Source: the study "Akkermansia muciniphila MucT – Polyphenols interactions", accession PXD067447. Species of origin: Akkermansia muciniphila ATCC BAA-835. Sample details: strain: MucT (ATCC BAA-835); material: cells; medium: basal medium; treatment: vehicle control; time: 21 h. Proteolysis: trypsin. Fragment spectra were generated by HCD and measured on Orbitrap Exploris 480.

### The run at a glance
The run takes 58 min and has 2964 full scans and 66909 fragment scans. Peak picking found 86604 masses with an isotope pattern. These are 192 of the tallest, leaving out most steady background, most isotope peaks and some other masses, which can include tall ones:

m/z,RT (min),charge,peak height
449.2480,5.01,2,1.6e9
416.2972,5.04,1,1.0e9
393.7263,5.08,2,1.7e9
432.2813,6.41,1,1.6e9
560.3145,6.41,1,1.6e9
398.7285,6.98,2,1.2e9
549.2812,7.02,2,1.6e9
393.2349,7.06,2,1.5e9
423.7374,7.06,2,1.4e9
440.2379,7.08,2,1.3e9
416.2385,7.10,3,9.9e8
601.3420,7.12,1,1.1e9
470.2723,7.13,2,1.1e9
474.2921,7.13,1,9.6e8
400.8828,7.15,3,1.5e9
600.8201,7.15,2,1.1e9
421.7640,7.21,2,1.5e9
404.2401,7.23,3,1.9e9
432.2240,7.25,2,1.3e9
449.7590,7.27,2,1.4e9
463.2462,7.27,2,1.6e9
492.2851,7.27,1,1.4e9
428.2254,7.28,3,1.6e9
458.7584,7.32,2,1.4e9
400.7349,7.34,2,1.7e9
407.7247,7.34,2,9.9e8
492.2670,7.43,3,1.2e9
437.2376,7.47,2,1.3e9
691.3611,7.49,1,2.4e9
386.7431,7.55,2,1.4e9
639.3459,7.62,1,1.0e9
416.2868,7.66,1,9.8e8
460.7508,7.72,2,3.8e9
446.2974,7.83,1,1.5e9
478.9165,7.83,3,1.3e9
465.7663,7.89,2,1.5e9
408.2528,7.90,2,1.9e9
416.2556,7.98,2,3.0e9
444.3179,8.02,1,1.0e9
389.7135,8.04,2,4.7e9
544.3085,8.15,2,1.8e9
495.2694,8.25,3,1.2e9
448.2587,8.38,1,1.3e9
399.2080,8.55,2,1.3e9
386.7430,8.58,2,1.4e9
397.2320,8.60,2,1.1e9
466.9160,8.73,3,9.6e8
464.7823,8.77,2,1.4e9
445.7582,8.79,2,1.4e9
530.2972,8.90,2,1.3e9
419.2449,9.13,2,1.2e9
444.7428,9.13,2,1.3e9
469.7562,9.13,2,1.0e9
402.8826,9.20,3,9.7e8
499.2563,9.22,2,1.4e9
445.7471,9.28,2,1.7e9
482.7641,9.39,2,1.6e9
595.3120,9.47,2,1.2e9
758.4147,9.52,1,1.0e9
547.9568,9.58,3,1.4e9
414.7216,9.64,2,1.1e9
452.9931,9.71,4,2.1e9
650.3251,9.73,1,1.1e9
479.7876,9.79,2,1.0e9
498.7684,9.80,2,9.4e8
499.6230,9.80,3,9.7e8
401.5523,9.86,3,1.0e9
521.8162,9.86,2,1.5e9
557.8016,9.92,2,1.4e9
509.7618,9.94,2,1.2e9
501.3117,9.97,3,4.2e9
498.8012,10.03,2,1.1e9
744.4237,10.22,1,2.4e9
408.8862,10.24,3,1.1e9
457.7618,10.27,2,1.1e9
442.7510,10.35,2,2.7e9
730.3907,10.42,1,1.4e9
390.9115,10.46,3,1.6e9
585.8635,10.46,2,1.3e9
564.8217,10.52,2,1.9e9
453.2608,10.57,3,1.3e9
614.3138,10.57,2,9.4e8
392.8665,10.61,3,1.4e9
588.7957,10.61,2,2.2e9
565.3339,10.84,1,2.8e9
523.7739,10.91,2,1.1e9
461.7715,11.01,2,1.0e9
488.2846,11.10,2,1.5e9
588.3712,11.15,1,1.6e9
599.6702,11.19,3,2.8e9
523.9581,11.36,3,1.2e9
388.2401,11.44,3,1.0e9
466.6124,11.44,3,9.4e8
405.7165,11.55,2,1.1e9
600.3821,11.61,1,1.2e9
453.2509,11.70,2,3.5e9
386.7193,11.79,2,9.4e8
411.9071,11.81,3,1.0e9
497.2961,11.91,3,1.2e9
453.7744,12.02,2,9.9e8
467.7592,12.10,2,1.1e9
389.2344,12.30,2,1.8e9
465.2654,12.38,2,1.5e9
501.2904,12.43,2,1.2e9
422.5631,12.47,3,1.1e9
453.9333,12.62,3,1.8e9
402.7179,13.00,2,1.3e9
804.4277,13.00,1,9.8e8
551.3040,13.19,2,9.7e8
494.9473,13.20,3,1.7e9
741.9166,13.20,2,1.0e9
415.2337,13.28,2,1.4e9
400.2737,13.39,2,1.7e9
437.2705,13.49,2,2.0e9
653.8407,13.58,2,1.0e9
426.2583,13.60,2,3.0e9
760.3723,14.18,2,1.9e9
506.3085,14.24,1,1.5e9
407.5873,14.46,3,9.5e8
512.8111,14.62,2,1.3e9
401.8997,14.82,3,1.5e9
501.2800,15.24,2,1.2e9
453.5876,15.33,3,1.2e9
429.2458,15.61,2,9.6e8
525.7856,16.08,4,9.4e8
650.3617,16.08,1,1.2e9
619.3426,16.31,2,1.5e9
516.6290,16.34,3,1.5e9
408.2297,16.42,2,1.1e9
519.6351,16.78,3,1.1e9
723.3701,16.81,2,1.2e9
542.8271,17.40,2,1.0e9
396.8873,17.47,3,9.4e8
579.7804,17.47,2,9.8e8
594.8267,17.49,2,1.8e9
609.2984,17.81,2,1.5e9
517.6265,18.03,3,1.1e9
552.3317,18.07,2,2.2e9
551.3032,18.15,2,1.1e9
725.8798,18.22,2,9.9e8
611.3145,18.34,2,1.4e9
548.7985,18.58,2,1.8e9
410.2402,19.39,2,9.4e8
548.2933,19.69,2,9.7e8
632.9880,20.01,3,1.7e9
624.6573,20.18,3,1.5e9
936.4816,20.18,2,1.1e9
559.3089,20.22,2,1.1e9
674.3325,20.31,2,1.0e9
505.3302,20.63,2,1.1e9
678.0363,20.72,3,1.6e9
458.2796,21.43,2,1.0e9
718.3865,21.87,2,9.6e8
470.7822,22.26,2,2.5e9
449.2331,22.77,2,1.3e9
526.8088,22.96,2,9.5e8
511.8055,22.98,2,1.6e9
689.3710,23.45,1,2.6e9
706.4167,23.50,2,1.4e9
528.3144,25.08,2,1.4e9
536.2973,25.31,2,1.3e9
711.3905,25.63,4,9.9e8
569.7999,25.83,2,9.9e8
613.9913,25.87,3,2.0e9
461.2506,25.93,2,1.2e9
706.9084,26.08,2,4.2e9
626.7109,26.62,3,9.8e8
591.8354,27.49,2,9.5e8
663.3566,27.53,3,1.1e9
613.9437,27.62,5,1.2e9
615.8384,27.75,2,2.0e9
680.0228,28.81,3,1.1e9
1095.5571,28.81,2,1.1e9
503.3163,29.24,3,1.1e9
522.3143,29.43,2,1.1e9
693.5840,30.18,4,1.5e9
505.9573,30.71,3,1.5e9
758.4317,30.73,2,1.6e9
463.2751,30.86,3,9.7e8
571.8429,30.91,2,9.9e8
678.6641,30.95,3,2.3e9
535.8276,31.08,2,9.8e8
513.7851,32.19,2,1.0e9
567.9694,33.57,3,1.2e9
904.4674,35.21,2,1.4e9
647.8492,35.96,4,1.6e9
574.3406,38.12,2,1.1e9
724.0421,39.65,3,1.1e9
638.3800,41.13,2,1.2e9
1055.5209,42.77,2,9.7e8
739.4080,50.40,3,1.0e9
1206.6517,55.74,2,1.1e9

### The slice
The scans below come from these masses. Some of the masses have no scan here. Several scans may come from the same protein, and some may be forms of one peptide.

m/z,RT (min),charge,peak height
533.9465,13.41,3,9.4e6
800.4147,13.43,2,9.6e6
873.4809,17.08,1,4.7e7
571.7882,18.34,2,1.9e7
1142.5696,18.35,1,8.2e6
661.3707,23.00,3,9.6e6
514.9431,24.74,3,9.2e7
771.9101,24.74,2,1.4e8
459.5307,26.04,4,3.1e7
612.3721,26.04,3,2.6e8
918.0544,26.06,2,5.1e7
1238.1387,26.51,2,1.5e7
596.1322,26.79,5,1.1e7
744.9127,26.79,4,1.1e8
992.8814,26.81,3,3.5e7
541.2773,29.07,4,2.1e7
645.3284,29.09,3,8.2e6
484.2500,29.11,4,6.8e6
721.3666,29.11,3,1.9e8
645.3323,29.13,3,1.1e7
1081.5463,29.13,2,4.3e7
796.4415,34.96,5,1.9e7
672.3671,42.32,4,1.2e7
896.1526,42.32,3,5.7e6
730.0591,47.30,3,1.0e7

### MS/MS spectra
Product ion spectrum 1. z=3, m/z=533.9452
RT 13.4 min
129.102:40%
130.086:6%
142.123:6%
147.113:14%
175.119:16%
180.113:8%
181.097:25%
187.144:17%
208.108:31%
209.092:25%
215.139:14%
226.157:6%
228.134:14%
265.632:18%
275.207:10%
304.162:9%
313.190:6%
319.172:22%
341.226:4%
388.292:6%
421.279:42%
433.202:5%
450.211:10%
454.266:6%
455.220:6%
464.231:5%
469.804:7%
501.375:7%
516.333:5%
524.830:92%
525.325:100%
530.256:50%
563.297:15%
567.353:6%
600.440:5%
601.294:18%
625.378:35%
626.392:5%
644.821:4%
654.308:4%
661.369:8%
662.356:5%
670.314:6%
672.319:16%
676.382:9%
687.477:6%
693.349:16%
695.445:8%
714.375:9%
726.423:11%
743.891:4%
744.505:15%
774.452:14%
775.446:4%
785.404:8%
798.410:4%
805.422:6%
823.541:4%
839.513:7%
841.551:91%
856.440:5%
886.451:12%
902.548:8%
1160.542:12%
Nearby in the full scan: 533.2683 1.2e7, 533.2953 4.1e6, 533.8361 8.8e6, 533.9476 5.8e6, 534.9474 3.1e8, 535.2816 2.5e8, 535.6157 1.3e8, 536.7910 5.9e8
Assigned peaks: 175.119 (y1+) | 187.144 (a2+) | 215.139 (b2+) | 265.632 (y4++) | 304.162 (y2+) | 433.202 (y3+) | 530.256 (y4+) | 601.294 (y5+) | 644.821 (y11++) | 672.319 (PKSETE internal) | 693.349 (y12++) | 714.375 (y6+) | 886.451 (b8+) | 1160.542 (y10+)
Top candidate: ITPKSETELAPEER
Assignment confidence: confident
Could also be: n/a
From: DNA-directed RNA polymerase subunit beta (rpoB, B2UQY2)
Likely co-fragmented peptide: QPPGSVLLKK (2+), giving 147.113 (y1+) | 275.207 (y2+) | 388.292 (y3+) | 501.375 (y4+) | 600.440 (y5+) | 687.477 (y6+) | 841.551 (y8+)

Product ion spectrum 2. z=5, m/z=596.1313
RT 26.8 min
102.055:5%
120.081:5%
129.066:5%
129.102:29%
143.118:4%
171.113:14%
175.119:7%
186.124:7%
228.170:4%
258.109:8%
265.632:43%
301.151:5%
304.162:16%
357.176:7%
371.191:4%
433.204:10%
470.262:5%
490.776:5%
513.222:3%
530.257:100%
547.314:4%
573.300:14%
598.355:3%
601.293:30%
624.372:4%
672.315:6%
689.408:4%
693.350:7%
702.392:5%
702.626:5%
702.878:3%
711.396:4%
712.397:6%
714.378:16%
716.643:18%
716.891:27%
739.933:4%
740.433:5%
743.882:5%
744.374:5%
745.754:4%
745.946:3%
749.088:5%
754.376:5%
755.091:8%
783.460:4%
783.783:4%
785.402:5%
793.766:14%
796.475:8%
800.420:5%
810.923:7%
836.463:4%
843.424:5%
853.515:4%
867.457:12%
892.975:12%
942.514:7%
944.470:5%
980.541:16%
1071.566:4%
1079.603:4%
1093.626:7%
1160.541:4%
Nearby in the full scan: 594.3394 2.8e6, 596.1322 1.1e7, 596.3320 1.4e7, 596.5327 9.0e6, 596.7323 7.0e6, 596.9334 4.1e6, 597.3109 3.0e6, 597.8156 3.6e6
Relative to scan 1, the neutral mass is about 1376.81 Da heavier. The peaks in common include scan 1's y2+, y3+, y4+, y4++, y5+, y6+, y10+ and y12++.
Assigned peaks: 102.055 (E immonium) | 129.066 (GA internal) | 143.118 (a2+) | 171.113 (b2+) | 175.119 (y1+) | 186.124 (GK internal) | 228.170 (VK internal) | 258.109 (GAE internal) | 265.632 (y4++) | 301.151 (y5++) | 304.162 (y2+) | 357.176 (GAEV internal) | 371.191 (b4+) | 433.204 (y3+) | 470.262 (b5+) | 490.776 (b10++) | 530.257 (y4+) | 547.314 (b11++) | 598.355 (b6+) | 601.293 (y5+) | 689.408 (b14++) | 693.350 (y12++) | 714.378 (y6+) | 745.946 (b15++) | 755.091 (b22+++) | 793.766 (y22+++) | 796.475 (b16++) | 800.420 (y14++) | 836.463 (y23+++) | 843.424 (y7+) | 867.457 (b9+) | 892.975 (y16++) | 942.514 (y17++) | 944.470 (y8+) | 980.541 (b10+) | 1093.626 (b11+) | 1160.541 (y10+)
Top candidate: IGAEVKPGDILVGKITPKSETELAPEER
Assignment confidence: confident
Could also be: n/a
From: DNA-directed RNA polymerase subunit beta (rpoB, B2UQY2)

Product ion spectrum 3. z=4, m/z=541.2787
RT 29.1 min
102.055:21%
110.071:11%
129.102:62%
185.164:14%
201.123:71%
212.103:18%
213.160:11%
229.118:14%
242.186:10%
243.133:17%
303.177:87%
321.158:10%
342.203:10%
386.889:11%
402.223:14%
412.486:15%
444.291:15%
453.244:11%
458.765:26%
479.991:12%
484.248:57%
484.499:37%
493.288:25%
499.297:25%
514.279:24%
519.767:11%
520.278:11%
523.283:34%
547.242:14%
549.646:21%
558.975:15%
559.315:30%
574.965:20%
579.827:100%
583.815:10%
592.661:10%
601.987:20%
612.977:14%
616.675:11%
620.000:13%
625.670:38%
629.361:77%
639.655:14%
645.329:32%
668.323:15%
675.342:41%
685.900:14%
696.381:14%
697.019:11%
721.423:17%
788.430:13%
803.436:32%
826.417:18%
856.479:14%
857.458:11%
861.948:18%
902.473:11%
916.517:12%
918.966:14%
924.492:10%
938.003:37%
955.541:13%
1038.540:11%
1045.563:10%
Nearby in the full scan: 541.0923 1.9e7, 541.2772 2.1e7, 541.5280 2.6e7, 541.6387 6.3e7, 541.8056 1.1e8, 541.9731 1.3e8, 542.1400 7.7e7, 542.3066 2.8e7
Assigned peaks: 102.055 (E immonium) | 110.071 (H immonium) | 201.123 (a2+) | 229.118 (b2+) | 444.291 (y4+) | 484.248 (y18++++) | 484.499 (y18++++ M+1) | 519.767 (y9++) | 559.315 (y5+) | 574.965 (y16+++) | 583.815 (y10++) | 612.977 (y17+++) | 645.329 (y18+++) | 696.381 (y6+) | 826.417 (y15++) | 861.948 (y16++) | 918.966 (y17++) | 924.492 (y8+) | 1038.540 (y9+)
Top candidate: DIPNAGDEALKNLDHDGVIR
Assignment confidence: confident
Could also be: n/a
From: DNA-directed RNA polymerase subunit beta (rpoB, B2UQY2)

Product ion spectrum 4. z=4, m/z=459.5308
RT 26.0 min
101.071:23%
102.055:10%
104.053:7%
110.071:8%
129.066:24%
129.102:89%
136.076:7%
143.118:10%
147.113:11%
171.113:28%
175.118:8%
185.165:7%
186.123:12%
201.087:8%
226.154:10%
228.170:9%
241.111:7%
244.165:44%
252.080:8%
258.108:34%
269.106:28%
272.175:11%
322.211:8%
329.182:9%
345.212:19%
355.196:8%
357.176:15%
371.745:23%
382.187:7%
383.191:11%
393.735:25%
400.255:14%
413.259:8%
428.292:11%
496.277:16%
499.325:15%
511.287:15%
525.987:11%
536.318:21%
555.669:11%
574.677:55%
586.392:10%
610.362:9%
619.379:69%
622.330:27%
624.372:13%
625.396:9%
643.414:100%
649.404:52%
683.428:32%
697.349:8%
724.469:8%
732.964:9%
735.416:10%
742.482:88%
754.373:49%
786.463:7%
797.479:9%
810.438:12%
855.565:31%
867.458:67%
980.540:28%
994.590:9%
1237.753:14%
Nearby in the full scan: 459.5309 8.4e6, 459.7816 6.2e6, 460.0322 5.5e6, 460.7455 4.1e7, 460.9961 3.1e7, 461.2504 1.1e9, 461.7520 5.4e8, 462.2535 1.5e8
Against scan 2, the neutral mass is about 1141.53 Da lighter. The peaks in common include that scan's b2+, b9+ and b10+. Shifted by that mass, divided by the ion's charge: that scan's y16++ to 322.211 (y6++ here), y17++ to 371.745 (y7++ here), y22+++ to 413.259 (y12+++ here).
Assigned peaks: 101.071 (GA-CO internal) | 102.055 (E immonium) | 129.066 (GA internal) | 129.102 (y1-H2O+) | 143.118 (a2+) | 147.113 (y1+) | 171.113 (b2+) | 186.123 (GK internal) | 201.087 (AE internal) | 226.154 (y2-H2O+) | 228.170 (VK internal) | 244.165 (y2+) | 258.108 (GAE internal) | 322.211 (y6++) | 345.212 (y3+) | 357.176 (GAEV internal) | 371.745 (y7++) | 383.191 (PGDI internal) | 400.255 (GKIT internal) | 413.259 (y12+++) | 496.277 (PGDIL internal) | 555.669 (y16+++) | 574.677 (y17+++) | 586.392 (y5+) | 619.379 (y12++) | 643.414 (y6+) | 683.428 (y13++) | 724.469 (y7-H2O+) | 732.964 (y14++) | 742.482 (y7+) | 797.479 (y15++) | 855.565 (y8+) | 867.458 (b9+) | 980.540 (b10+) | 1237.753 (y12+)
Top candidate: IGAEVKPGDILVGKITPK
Assignment confidence: confident
Could also be: n/a
From: DNA-directed RNA polymerase subunit beta (rpoB, B2UQY2)

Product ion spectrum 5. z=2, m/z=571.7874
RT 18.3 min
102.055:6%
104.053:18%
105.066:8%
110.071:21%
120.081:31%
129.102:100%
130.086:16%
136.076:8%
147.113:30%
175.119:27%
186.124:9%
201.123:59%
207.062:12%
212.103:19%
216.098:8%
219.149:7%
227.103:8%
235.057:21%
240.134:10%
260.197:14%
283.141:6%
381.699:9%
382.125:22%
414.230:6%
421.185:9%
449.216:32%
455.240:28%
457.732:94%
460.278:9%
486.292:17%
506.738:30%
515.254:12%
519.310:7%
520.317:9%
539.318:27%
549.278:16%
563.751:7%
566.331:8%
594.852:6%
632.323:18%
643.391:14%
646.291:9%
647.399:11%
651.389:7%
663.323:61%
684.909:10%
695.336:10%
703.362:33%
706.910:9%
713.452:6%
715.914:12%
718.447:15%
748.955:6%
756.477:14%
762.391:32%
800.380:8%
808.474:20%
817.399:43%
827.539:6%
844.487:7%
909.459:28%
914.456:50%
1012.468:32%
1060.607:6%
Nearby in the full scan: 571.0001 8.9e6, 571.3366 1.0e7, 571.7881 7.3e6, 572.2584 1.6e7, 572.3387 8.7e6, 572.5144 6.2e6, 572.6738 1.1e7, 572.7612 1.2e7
Assigned peaks: 102.055 (E immonium) | 129.102 (y1-H2O+) | 130.086 (y1-NH3+) | 147.113 (y1+) | 201.123 (a2+) | 260.197 (y2+) | 283.141 (PNA internal) | 449.216 (y9-NH3++) | 457.732 (y9++) | 460.278 (y4+) | 632.323 (y6+) | 703.362 (y7+) | 800.380 (y8-NH3+) | 817.399 (y8+) | 914.456 (y9+)
Top candidate: DIPNAGDEALK
Assignment confidence: confident
Could also be: n/a
From: DNA-directed RNA polymerase subunit beta (rpoB, B2UQY2)
Likely co-fragmented peptide: MCFVNKMDR (2+), giving 175.119 (y1+) | 235.057 (b2+) | 382.125 (b3+) | 421.185 (y3+) | 549.278 (y4+) | 663.323 (y5+) | 762.391 (y6+) | 909.459 (y7+) | 1012.468 (y8+)

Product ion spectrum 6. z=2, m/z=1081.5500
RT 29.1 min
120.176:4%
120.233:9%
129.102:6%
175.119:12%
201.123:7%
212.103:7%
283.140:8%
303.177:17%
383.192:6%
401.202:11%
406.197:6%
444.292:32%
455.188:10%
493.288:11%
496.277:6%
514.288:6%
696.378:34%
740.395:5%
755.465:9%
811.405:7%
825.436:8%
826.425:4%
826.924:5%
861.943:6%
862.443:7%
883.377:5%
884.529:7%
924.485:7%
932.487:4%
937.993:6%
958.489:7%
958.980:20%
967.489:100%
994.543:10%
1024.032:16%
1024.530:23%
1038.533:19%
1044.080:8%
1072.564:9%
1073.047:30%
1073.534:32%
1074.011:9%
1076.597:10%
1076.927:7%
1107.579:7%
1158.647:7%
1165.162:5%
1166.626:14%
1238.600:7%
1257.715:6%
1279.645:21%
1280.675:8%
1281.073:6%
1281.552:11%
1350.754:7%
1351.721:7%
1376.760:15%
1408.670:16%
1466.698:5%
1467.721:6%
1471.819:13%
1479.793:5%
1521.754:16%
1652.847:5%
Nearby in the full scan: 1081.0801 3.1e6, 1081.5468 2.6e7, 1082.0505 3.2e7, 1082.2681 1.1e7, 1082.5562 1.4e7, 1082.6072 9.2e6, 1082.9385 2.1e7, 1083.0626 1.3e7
Same neutral mass as scan 3, at another charge and at about the same time. Shared peaks include scan 3's y4+, y6+, y8+, y9+, y15++ and y16++.
Assigned peaks: 175.119 (y1+) | 201.123 (a2+) | 212.103 (PN internal) | 283.140 (PNA internal) | 444.292 (y4+) | 455.188 (PNAGD internal) | 696.378 (y6+) | 740.395 (y13++) | 811.405 (y7+) | 826.425 (y15++) | 826.924 (y15++ M+1) | 861.943 (y16++) | 862.443 (y16++ M+1) | 883.377 (b9+) | 924.485 (y8+) | 958.489 (y18-H2O++) | 958.980 (y18-NH3++) | 967.489 (y18++) | 1024.032 (y19++) | 1024.530 (y19++ M+1) | 1038.533 (y9+) | 1166.626 (y10+) | 1238.600 (b12+) | 1350.754 (y12+) | 1466.698 (b14+) | 1479.793 (y13+)
Top candidate: DIPNAGDEALKNLDHDGVIR
Assignment confidence: confident
Could also be: n/a
From: DNA-directed RNA polymerase subunit beta (rpoB, B2UQY2)

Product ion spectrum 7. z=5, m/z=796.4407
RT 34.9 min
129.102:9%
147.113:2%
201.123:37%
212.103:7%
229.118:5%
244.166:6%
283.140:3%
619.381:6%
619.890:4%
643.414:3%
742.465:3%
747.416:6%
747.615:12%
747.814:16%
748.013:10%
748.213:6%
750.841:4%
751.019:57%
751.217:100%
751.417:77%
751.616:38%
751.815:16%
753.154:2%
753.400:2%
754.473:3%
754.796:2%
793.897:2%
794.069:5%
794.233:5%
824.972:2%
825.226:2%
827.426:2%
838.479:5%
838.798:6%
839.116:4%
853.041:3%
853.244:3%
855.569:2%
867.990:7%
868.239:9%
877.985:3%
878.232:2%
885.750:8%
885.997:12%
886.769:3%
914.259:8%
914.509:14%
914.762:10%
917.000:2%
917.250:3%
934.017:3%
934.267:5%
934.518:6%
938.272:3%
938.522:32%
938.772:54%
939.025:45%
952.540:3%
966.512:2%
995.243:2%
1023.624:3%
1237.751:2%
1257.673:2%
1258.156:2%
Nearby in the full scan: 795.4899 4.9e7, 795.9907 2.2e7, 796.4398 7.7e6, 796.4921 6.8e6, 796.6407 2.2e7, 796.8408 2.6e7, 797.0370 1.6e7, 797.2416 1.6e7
Against scan 4, this peptide measures about 2143.07 Da heavier. The peaks in common include that scan's y1+, y2+, y6+, y8+, y12+ and y12++.
Assigned peaks: 129.102 (y1-H2O+) | 147.113 (y1+) | 201.123 (a2+) | 229.118 (b2+) | 244.166 (y2+) | 619.381 (y12++) | 643.414 (y6+) | 855.569 (y8+) | 1237.751 (y12+)
Top candidate: DIPNAGDEALKNLDHDGVIRIGAEVKPGDILVGKITPK
Assignment confidence: tentative
Could also be: n/a
From: DNA-directed RNA polymerase subunit beta (rpoB, B2UQY2), if the peptide is right

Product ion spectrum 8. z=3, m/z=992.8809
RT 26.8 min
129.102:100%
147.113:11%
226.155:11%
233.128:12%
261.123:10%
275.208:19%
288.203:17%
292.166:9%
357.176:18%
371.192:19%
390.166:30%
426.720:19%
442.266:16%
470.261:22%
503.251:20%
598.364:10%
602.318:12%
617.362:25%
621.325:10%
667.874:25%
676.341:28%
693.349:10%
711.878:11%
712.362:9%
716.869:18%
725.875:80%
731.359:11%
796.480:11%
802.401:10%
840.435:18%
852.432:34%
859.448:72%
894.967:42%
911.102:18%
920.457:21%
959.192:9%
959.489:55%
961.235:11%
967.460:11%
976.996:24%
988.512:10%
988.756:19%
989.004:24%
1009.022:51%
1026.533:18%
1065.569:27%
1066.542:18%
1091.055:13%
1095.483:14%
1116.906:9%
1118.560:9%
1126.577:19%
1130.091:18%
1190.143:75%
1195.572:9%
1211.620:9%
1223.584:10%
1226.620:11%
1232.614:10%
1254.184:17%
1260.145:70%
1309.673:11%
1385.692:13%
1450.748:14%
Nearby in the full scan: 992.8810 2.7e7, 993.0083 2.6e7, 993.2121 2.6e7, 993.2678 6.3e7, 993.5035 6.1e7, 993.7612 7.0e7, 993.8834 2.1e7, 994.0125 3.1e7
The same neutral mass as scan 2, at another charge and at about the same time. Shared peaks include that scan's b4+, b5+, b16++ and y12++.
Assigned peaks: 371.192 (b4+) | 442.266 (a5+) | 470.261 (b5+) | 693.349 (y12++) | 796.480 (b16++) | 1190.143 (y22++) | 1254.184 (y23++) | 1385.692 (y12+)
Top candidate: IGAEVKPGDILVGKITPKSETELAPEER
Assignment confidence: tentative
Could also be: n/a
From: DNA-directed RNA polymerase subunit beta (rpoB, B2UQY2), if the peptide is right

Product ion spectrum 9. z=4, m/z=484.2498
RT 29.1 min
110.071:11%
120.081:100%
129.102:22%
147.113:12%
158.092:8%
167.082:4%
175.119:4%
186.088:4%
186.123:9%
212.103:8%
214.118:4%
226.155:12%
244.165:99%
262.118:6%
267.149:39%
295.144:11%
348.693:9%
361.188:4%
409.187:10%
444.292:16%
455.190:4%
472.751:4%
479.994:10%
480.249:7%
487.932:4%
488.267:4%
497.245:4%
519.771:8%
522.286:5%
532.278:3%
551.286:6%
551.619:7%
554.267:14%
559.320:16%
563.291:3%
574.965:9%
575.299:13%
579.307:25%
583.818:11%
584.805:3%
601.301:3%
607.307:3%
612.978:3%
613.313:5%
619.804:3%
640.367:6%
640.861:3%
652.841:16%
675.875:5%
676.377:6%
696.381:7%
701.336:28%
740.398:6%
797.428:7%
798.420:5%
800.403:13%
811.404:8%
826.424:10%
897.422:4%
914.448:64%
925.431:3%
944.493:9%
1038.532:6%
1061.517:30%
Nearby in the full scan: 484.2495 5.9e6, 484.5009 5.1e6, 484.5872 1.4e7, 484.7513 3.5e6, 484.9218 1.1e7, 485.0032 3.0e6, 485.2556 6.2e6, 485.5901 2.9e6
Compared with scan 6, the neutral mass is about 228.12 Da lighter. The two peak together, so the shorter may have broken off the longer in the ion source. Shared peaks include scan 6's y1+, y4+, y6+, y7+, y9+, y13++ and y15++.
Assigned peaks: 110.071 (H immonium) | 158.092 (y1-NH3+) | 175.119 (y1+) | 212.103 (b2+) | 348.693 (y6++) | 444.292 (y4+) | 455.190 (b5+) | 479.994 (precursor-NH3++++) | 480.249 (precursor-NH3++++ M+1) | 519.771 (y9++) | 532.278 (y14+++) | 551.286 (y15+++) | 551.619 (y15+++ M+1) | 559.320 (y5+) | 574.965 (y16+++) | 575.299 (y10-NH3++) | 583.818 (y10++) | 612.978 (y17+++) | 613.313 (y17+++ M+1) | 619.804 (b12++) | 675.875 (y12++) | 676.377 (y12++ M+1) | 696.381 (y6+) | 740.398 (y13++) | 811.404 (y7+) | 826.424 (y15++) | 1038.532 (y9+)
Top candidate: PNAGDEALKNLDHDGVIR
Assignment confidence: confident
Could also be: n/a
From: DNA-directed RNA polymerase subunit beta (rpoB, B2UQY2)

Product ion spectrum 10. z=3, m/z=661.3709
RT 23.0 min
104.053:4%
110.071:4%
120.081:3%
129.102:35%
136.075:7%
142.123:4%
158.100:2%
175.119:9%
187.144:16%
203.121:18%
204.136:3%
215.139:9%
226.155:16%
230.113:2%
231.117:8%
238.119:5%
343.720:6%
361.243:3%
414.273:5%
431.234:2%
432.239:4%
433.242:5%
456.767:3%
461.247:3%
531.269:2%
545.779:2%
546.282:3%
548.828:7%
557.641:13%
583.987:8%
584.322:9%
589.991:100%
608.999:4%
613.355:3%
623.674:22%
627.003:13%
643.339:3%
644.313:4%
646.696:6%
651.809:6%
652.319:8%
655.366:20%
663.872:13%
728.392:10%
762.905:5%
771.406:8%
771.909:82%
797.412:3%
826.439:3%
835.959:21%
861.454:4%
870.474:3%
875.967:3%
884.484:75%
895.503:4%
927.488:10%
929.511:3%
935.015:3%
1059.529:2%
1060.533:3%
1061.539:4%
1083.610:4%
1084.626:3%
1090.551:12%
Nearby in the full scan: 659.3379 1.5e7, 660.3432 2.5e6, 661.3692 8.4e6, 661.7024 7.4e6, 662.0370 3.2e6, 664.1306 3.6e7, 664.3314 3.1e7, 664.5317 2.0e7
Against scan 1, the neutral mass is about 382.28 Da heavier. Shared peaks include scan 1's b2+ and y1+. Shifted by that mass, divided by the ion's charge: scan 1's y4++ to 456.767 (y7++ here), y11++ to 835.959 (y14++ here), y12++ to 884.484 (y15++ here).
Assigned peaks: 175.119 (y1+) | 187.144 (a2+) | 215.139 (b2+) | 226.155 (PK internal) | 343.720 (y5++) | 456.767 (y7++) | 548.828 (y9++) | 557.641 (y14+++) | 584.322 (b11++) | 589.991 (y15+++) | 613.355 (y10++) | 623.674 (y16+++) | 655.366 (precursor-H2O+++) | 663.872 (y11++) | 728.392 (y12++) | 762.905 (y13-H2O++) | 771.909 (y13++) | 835.959 (y14++) | 875.967 (y15-NH3++) | 884.484 (y15++) | 895.503 (y7-NH3+) | 935.015 (y16++)
Top candidate: ITPKSETELAPEERLLR
Assignment confidence: confident
Could also be: n/a
From: DNA-directed RNA polymerase subunit beta (rpoB, B2UQY2)

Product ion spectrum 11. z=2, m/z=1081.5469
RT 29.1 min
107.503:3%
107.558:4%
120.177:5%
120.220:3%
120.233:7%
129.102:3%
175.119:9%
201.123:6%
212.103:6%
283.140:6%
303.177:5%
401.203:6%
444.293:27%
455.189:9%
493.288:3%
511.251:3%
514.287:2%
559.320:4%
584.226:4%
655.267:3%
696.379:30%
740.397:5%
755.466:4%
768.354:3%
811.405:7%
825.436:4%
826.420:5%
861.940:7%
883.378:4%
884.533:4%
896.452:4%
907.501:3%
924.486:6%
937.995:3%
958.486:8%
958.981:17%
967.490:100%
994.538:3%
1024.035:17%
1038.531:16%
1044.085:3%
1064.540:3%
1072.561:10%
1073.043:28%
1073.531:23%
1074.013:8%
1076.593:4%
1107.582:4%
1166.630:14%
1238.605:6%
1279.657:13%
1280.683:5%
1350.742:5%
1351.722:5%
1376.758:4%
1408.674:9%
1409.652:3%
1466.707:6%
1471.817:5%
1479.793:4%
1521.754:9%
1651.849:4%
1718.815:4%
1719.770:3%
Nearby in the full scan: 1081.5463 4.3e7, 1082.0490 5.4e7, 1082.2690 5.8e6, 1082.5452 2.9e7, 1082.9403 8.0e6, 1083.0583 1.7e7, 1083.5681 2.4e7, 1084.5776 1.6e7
The same precursor as scan 6 and at about the same time. Recurring here: that scan's y10+, y12+, y13+, y13++, y15++, y16++, y18++ and y19++.
Assigned peaks: 175.119 (y1+) | 201.123 (a2+) | 212.103 (PN internal) | 283.140 (PNA internal) | 444.293 (y4+) | 455.189 (PNAGD internal) | 511.251 (b5+) | 559.320 (y5+) | 696.379 (y6+) | 740.397 (y13++) | 811.405 (y7+) | 826.420 (y15++) | 861.940 (y16++) | 883.378 (b9+) | 924.486 (y8+) | 958.486 (y18-H2O++) | 958.981 (y18-NH3++) | 967.490 (y18++) | 1024.035 (y19++) | 1038.531 (y9+) | 1073.043 (precursor-NH3++) | 1166.630 (y10+) | 1238.605 (b12+) | 1350.742 (y12+) | 1466.707 (b14+) | 1479.793 (y13+) | 1651.849 (y15+) | 1718.815 (b16+)
Top candidate: DIPNAGDEALKNLDHDGVIR
Assignment confidence: confident
Could also be: n/a
From: DNA-directed RNA polymerase subunit beta (rpoB, B2UQY2)

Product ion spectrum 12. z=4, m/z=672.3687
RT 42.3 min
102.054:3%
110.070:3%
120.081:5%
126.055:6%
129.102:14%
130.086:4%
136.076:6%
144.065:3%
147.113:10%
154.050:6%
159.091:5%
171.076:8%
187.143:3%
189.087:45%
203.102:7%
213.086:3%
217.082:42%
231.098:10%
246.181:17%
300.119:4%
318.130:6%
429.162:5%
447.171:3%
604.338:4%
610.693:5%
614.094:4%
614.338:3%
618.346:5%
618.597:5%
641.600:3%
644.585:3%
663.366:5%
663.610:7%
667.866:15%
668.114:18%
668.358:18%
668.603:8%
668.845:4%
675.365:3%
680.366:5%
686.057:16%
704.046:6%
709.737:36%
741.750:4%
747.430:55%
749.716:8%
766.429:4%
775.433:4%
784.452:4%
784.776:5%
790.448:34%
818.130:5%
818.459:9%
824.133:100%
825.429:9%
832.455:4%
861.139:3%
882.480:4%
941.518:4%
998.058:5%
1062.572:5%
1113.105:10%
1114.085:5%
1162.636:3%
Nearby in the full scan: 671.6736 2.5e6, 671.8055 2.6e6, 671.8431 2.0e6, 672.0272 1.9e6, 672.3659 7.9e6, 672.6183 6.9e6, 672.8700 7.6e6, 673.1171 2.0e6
Assigned peaks: 102.054 (E immonium) | 120.081 (F immonium) | 129.102 (y1-H2O+) | 130.086 (y1-NH3+) | 147.113 (y1+) | 189.087 (a2+) | 203.102 (ET-CO internal) | 213.086 (ET-H2O internal) | 217.082 (b2+) | 231.098 (ET internal) | 246.181 (y2+) | 300.119 (b3-H2O+) | 318.130 (b3+) | 429.162 (b4-H2O+) | 447.171 (b4+) | 610.693 (y16+++) | 618.346 (y22++++) | 618.597 (y22++++ M+1) | 667.866 (precursor-H2O++++) | 668.114 (precursor-NH3++++) | 686.057 (y18+++) | 709.737 (y19+++) | 747.430 (y20+++) | 790.448 (y21+++) | 824.133 (y22+++) | 1162.636 (y11+)
Top candidate: SETELAPEERLLRAIFGEKAAEVK
Assignment confidence: fairly confident
Could also be: n/a
From: DNA-directed RNA polymerase subunit beta (rpoB, B2UQY2)

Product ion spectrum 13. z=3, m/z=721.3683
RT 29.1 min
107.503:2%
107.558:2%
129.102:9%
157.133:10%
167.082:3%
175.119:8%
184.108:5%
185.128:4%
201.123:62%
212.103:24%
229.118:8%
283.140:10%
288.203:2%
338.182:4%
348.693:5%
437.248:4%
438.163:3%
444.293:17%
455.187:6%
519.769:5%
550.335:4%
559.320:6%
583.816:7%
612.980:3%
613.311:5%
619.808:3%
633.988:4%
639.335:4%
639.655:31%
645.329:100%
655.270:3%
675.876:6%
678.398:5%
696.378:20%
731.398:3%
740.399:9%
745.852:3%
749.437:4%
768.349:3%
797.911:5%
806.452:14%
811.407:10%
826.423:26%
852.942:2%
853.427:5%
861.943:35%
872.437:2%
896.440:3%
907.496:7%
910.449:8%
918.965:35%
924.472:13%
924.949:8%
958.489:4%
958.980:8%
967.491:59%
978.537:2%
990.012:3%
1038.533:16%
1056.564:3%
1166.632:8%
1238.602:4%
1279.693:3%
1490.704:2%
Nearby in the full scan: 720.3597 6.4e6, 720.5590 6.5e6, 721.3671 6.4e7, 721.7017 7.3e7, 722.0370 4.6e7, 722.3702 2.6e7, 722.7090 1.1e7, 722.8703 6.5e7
Same neutral mass as scan 6, at another charge and at about the same time. Recurring here: that scan's y6+, y7+, y9+, y10+, y13++, y15++, y16++ and y18++.
Assigned peaks: 157.133 (AL-CO internal) | 175.119 (y1+) | 184.108 (PN-CO internal) | 185.128 (AL internal) | 201.123 (a2+) | 212.103 (PN internal) | 229.118 (b2+) | 283.140 (PNA internal) | 288.203 (y2+) | 348.693 (y6++) | 444.293 (y4+) | 455.187 (PNAGD internal) | 519.769 (y9++) | 559.320 (y5+) | 583.816 (y10++) | 612.980 (y17+++) | 613.311 (y17+++ M+1) | 619.808 (b12++) | 645.329 (y18+++) | 675.876 (y12++) | 696.378 (y6+) | 731.398 (y13-H2O++) | 740.399 (y13++) | 797.911 (y14++) | 811.407 (y7+) | 826.423 (y15++) | 852.942 (y16-H2O++) | 853.427 (y16-NH3++) | 861.943 (y16++) | 910.449 (y17-NH3++) | 918.965 (y17++) | 958.489 (y18-H2O++) | 958.980 (y18-NH3++) | 967.491 (y18++) | 1038.533 (y9+) | 1166.632 (y10+) | 1238.602 (b12+)
Top candidate: DIPNAGDEALKNLDHDGVIR
Assignment confidence: confident
Could also be: n/a
From: DNA-directed RNA polymerase subunit beta (rpoB, B2UQY2)

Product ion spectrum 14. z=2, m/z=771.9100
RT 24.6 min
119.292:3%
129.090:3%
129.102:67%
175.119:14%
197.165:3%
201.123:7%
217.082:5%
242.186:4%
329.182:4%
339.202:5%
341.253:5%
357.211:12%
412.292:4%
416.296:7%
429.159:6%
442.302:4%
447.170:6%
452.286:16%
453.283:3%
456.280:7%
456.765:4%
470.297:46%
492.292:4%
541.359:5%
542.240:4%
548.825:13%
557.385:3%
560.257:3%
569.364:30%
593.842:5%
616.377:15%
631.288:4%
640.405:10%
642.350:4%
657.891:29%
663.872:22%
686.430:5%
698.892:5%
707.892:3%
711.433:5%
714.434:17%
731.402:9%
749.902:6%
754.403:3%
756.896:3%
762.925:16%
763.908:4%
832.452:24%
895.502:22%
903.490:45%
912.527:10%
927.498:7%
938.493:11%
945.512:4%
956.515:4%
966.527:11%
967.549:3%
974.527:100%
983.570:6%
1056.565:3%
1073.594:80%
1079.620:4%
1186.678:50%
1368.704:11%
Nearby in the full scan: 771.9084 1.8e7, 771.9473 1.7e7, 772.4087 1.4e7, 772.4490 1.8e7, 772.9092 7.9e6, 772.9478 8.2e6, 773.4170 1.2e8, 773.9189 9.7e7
Compared with scan 10, the neutral mass is about 439.29 Da lighter. The peaks in common include that scan's y1+, y7++, y9++ and y11++.
Assigned peaks: 175.119 (y1+) | 217.082 (b2+) | 429.159 (b4-H2O+) | 447.170 (b4+) | 456.765 (y7++) | 492.292 (y8++) | 542.240 (b5-H2O+) | 548.825 (y9++) | 557.385 (y4+) | 560.257 (b5+) | 631.288 (b6+) | 663.872 (y11++) | 686.430 (y5+) | 895.502 (y7-NH3+) | 912.527 (y7+) | 966.527 (y8-NH3+) | 983.570 (y8+) | 1079.620 (y9-NH3+) | 1368.704 (b12+)
Top candidate: SETELAPEERLLR
Assignment confidence: confident
Could also be: n/a
From: DNA-directed RNA polymerase subunit beta (rpoB, B2UQY2)
Likely co-fragmented peptide: DLKLVAATDAERLK (2+), giving 357.211 (b3+) | 416.296 (y3+) | 470.297 (b4+) | 569.364 (b5+) | 616.377 (y5+) | 640.405 (b6+) | 731.402 (y6+) | 832.452 (y7+) | 903.490 (y8+) | 974.527 (y9+) | 1073.594 (y10+) | 1186.678 (y11+)

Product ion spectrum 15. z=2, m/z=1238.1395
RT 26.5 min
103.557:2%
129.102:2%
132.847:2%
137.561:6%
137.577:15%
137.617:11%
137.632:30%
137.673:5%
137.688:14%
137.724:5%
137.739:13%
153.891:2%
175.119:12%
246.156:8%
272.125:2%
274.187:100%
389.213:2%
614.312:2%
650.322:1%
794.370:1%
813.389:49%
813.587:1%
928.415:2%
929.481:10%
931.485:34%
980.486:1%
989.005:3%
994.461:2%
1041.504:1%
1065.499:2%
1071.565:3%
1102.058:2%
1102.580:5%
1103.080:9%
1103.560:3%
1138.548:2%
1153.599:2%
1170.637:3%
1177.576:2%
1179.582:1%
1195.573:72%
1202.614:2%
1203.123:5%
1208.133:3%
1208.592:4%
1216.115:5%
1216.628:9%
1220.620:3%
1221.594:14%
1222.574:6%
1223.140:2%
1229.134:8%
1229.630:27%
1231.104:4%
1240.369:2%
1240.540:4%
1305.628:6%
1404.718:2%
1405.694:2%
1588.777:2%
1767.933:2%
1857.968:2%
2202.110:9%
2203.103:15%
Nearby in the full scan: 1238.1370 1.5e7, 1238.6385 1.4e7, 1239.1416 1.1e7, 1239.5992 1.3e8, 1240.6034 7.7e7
Assigned peaks: 175.119 (y1+) | 272.125 (b3+) | 274.187 (y2+) | 389.213 (y3+) | 614.312 (b6+) | 931.485 (y17++) | 980.486 (y18-NH3++) | 989.005 (y18++) | 1071.565 (b10+) | 1102.580 (y20++) | 1103.080 (y20++ M+1) | 1153.599 (b11-NH3+) | 1170.637 (b11+) | 1202.614 (y22++) | 1203.123 (y22++ M+1) | 1208.592 (y11+) | 1229.134 (precursor-H2O++) | 1229.630 (precursor-NH3++) | 1305.628 (y12+) | 1404.718 (y13+) | 2202.110 (b21+) | 2203.103 (b21+ M+1)
Top candidate: AAEVKDTSLRVPSGC[Propionamide]TGIVMDVR
Assignment confidence: doubtful
Could also be: n/a
From: DNA-directed RNA polymerase subunit beta (rpoB, B2UQY2), if the peptide is right

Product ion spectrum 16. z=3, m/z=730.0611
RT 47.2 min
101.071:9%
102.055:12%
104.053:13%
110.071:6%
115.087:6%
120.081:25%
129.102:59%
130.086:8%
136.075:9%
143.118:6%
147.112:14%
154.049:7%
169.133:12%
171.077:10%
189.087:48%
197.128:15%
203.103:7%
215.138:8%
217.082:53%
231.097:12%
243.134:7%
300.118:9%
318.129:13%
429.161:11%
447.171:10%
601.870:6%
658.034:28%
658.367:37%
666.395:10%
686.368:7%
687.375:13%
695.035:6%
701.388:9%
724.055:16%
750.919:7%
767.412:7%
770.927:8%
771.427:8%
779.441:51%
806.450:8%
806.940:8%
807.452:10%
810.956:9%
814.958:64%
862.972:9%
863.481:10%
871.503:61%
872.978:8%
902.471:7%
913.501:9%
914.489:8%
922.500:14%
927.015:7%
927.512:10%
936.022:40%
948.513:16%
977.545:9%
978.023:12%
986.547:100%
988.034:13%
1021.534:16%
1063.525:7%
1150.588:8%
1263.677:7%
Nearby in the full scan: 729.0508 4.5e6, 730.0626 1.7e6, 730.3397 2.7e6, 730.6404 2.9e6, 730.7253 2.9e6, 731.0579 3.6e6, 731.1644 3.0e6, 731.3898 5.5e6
Relative to scan 12, the neutral mass is about 498.28 Da lighter. The peaks in common include that scan's b2+, b3+, b4+ and y1+. Moved by the same mass, divided by the ion's charge: that scan's y22+++ to 658.034 (y17+++ here).
Assigned peaks: 102.055 (E immonium) | 120.081 (F immonium) | 129.102 (y1-H2O+) | 130.086 (y1-NH3+) | 147.112 (y1+) | 189.087 (a2+) | 203.103 (ET-CO internal) | 215.138 (EL-CO internal) | 217.082 (b2+) | 231.097 (ET internal) | 243.134 (EL internal) | 300.118 (b3-H2O+) | 318.129 (b3+) | 429.161 (b4-H2O+) | 447.171 (b4+) | 601.870 (y10++) | 658.034 (y17+++) | 658.367 (y17+++ M+1) | 666.395 (y11++) | 724.055 (precursor-H2O+++) | 770.927 (y13-NH3++) | 771.427 (y13-NH3++ M+1) | 779.441 (y13++) | 806.450 (y14-NH3++) | 814.958 (y14++) | 871.503 (y15++) | 927.015 (y16-H2O++) | 927.512 (y16-NH3++) | 936.022 (y16++) | 977.545 (y17-H2O++) | 986.547 (y17++) | 1021.534 (b18++)
Top candidate: SETELAPEERLLRAIFGEK
Assignment confidence: fairly confident
Could also be: n/a
From: DNA-directed RNA polymerase subunit beta (rpoB, B2UQY2)

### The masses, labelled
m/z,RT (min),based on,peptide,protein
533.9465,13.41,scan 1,ITPKSETELAPEER,rpoB
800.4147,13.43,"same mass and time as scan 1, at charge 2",ITPKSETELAPEER,rpoB
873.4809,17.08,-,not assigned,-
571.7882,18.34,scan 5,DIPNAGDEALK,rpoB
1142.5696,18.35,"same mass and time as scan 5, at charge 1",DIPNAGDEALK,rpoB
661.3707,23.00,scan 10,ITPKSETELAPEERLLR,rpoB
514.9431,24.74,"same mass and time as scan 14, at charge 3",SETELAPEERLLR,rpoB
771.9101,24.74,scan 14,SETELAPEERLLR,rpoB
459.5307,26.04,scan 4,IGAEVKPGDILVGKITPK,rpoB
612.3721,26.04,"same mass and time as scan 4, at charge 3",IGAEVKPGDILVGKITPK,rpoB
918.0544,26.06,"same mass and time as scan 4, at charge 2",IGAEVKPGDILVGKITPK,rpoB
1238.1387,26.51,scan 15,AAEVKDTSLRVPSGC[Propionamide]TGIVMDVR (only a guess),"rpoB, if the peptide is right"
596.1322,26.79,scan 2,IGAEVKPGDILVGKITPKSETELAPEER,rpoB
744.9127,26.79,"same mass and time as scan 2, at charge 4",IGAEVKPGDILVGKITPKSETELAPEER,rpoB
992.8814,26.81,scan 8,IGAEVKPGDILVGKITPKSETELAPEER (uncertain),"rpoB, if the peptide is right"
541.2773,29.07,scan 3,DIPNAGDEALKNLDHDGVIR,rpoB
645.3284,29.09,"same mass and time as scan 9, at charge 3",PNAGDEALKNLDHDGVIR,rpoB
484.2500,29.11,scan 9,PNAGDEALKNLDHDGVIR,rpoB
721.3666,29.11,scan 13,DIPNAGDEALKNLDHDGVIR,rpoB
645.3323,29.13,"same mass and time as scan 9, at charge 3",PNAGDEALKNLDHDGVIR,rpoB
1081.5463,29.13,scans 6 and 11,DIPNAGDEALKNLDHDGVIR,rpoB
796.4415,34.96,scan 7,DIPNAGDEALKNLDHDGVIRIGAEVKPGDILVGKITPK (uncertain),"rpoB, if the peptide is right"
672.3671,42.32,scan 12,SETELAPEERLLRAIFGEKAAEVK,rpoB
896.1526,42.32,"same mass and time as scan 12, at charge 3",SETELAPEERLLRAIFGEKAAEVK,rpoB
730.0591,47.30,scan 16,SETELAPEERLLRAIFGEK,rpoB

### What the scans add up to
- Scans 1, 2, 3, 4, 5, 6, 9, 10, 11, 12, 13, 14 and 16: 10 peptides of DNA-directed RNA polymerase subunit beta (rpoB, B2UQY2). These scans cover residues 801-862 of its 1312 residues. Scans 7, 8 and 15 may belong here too.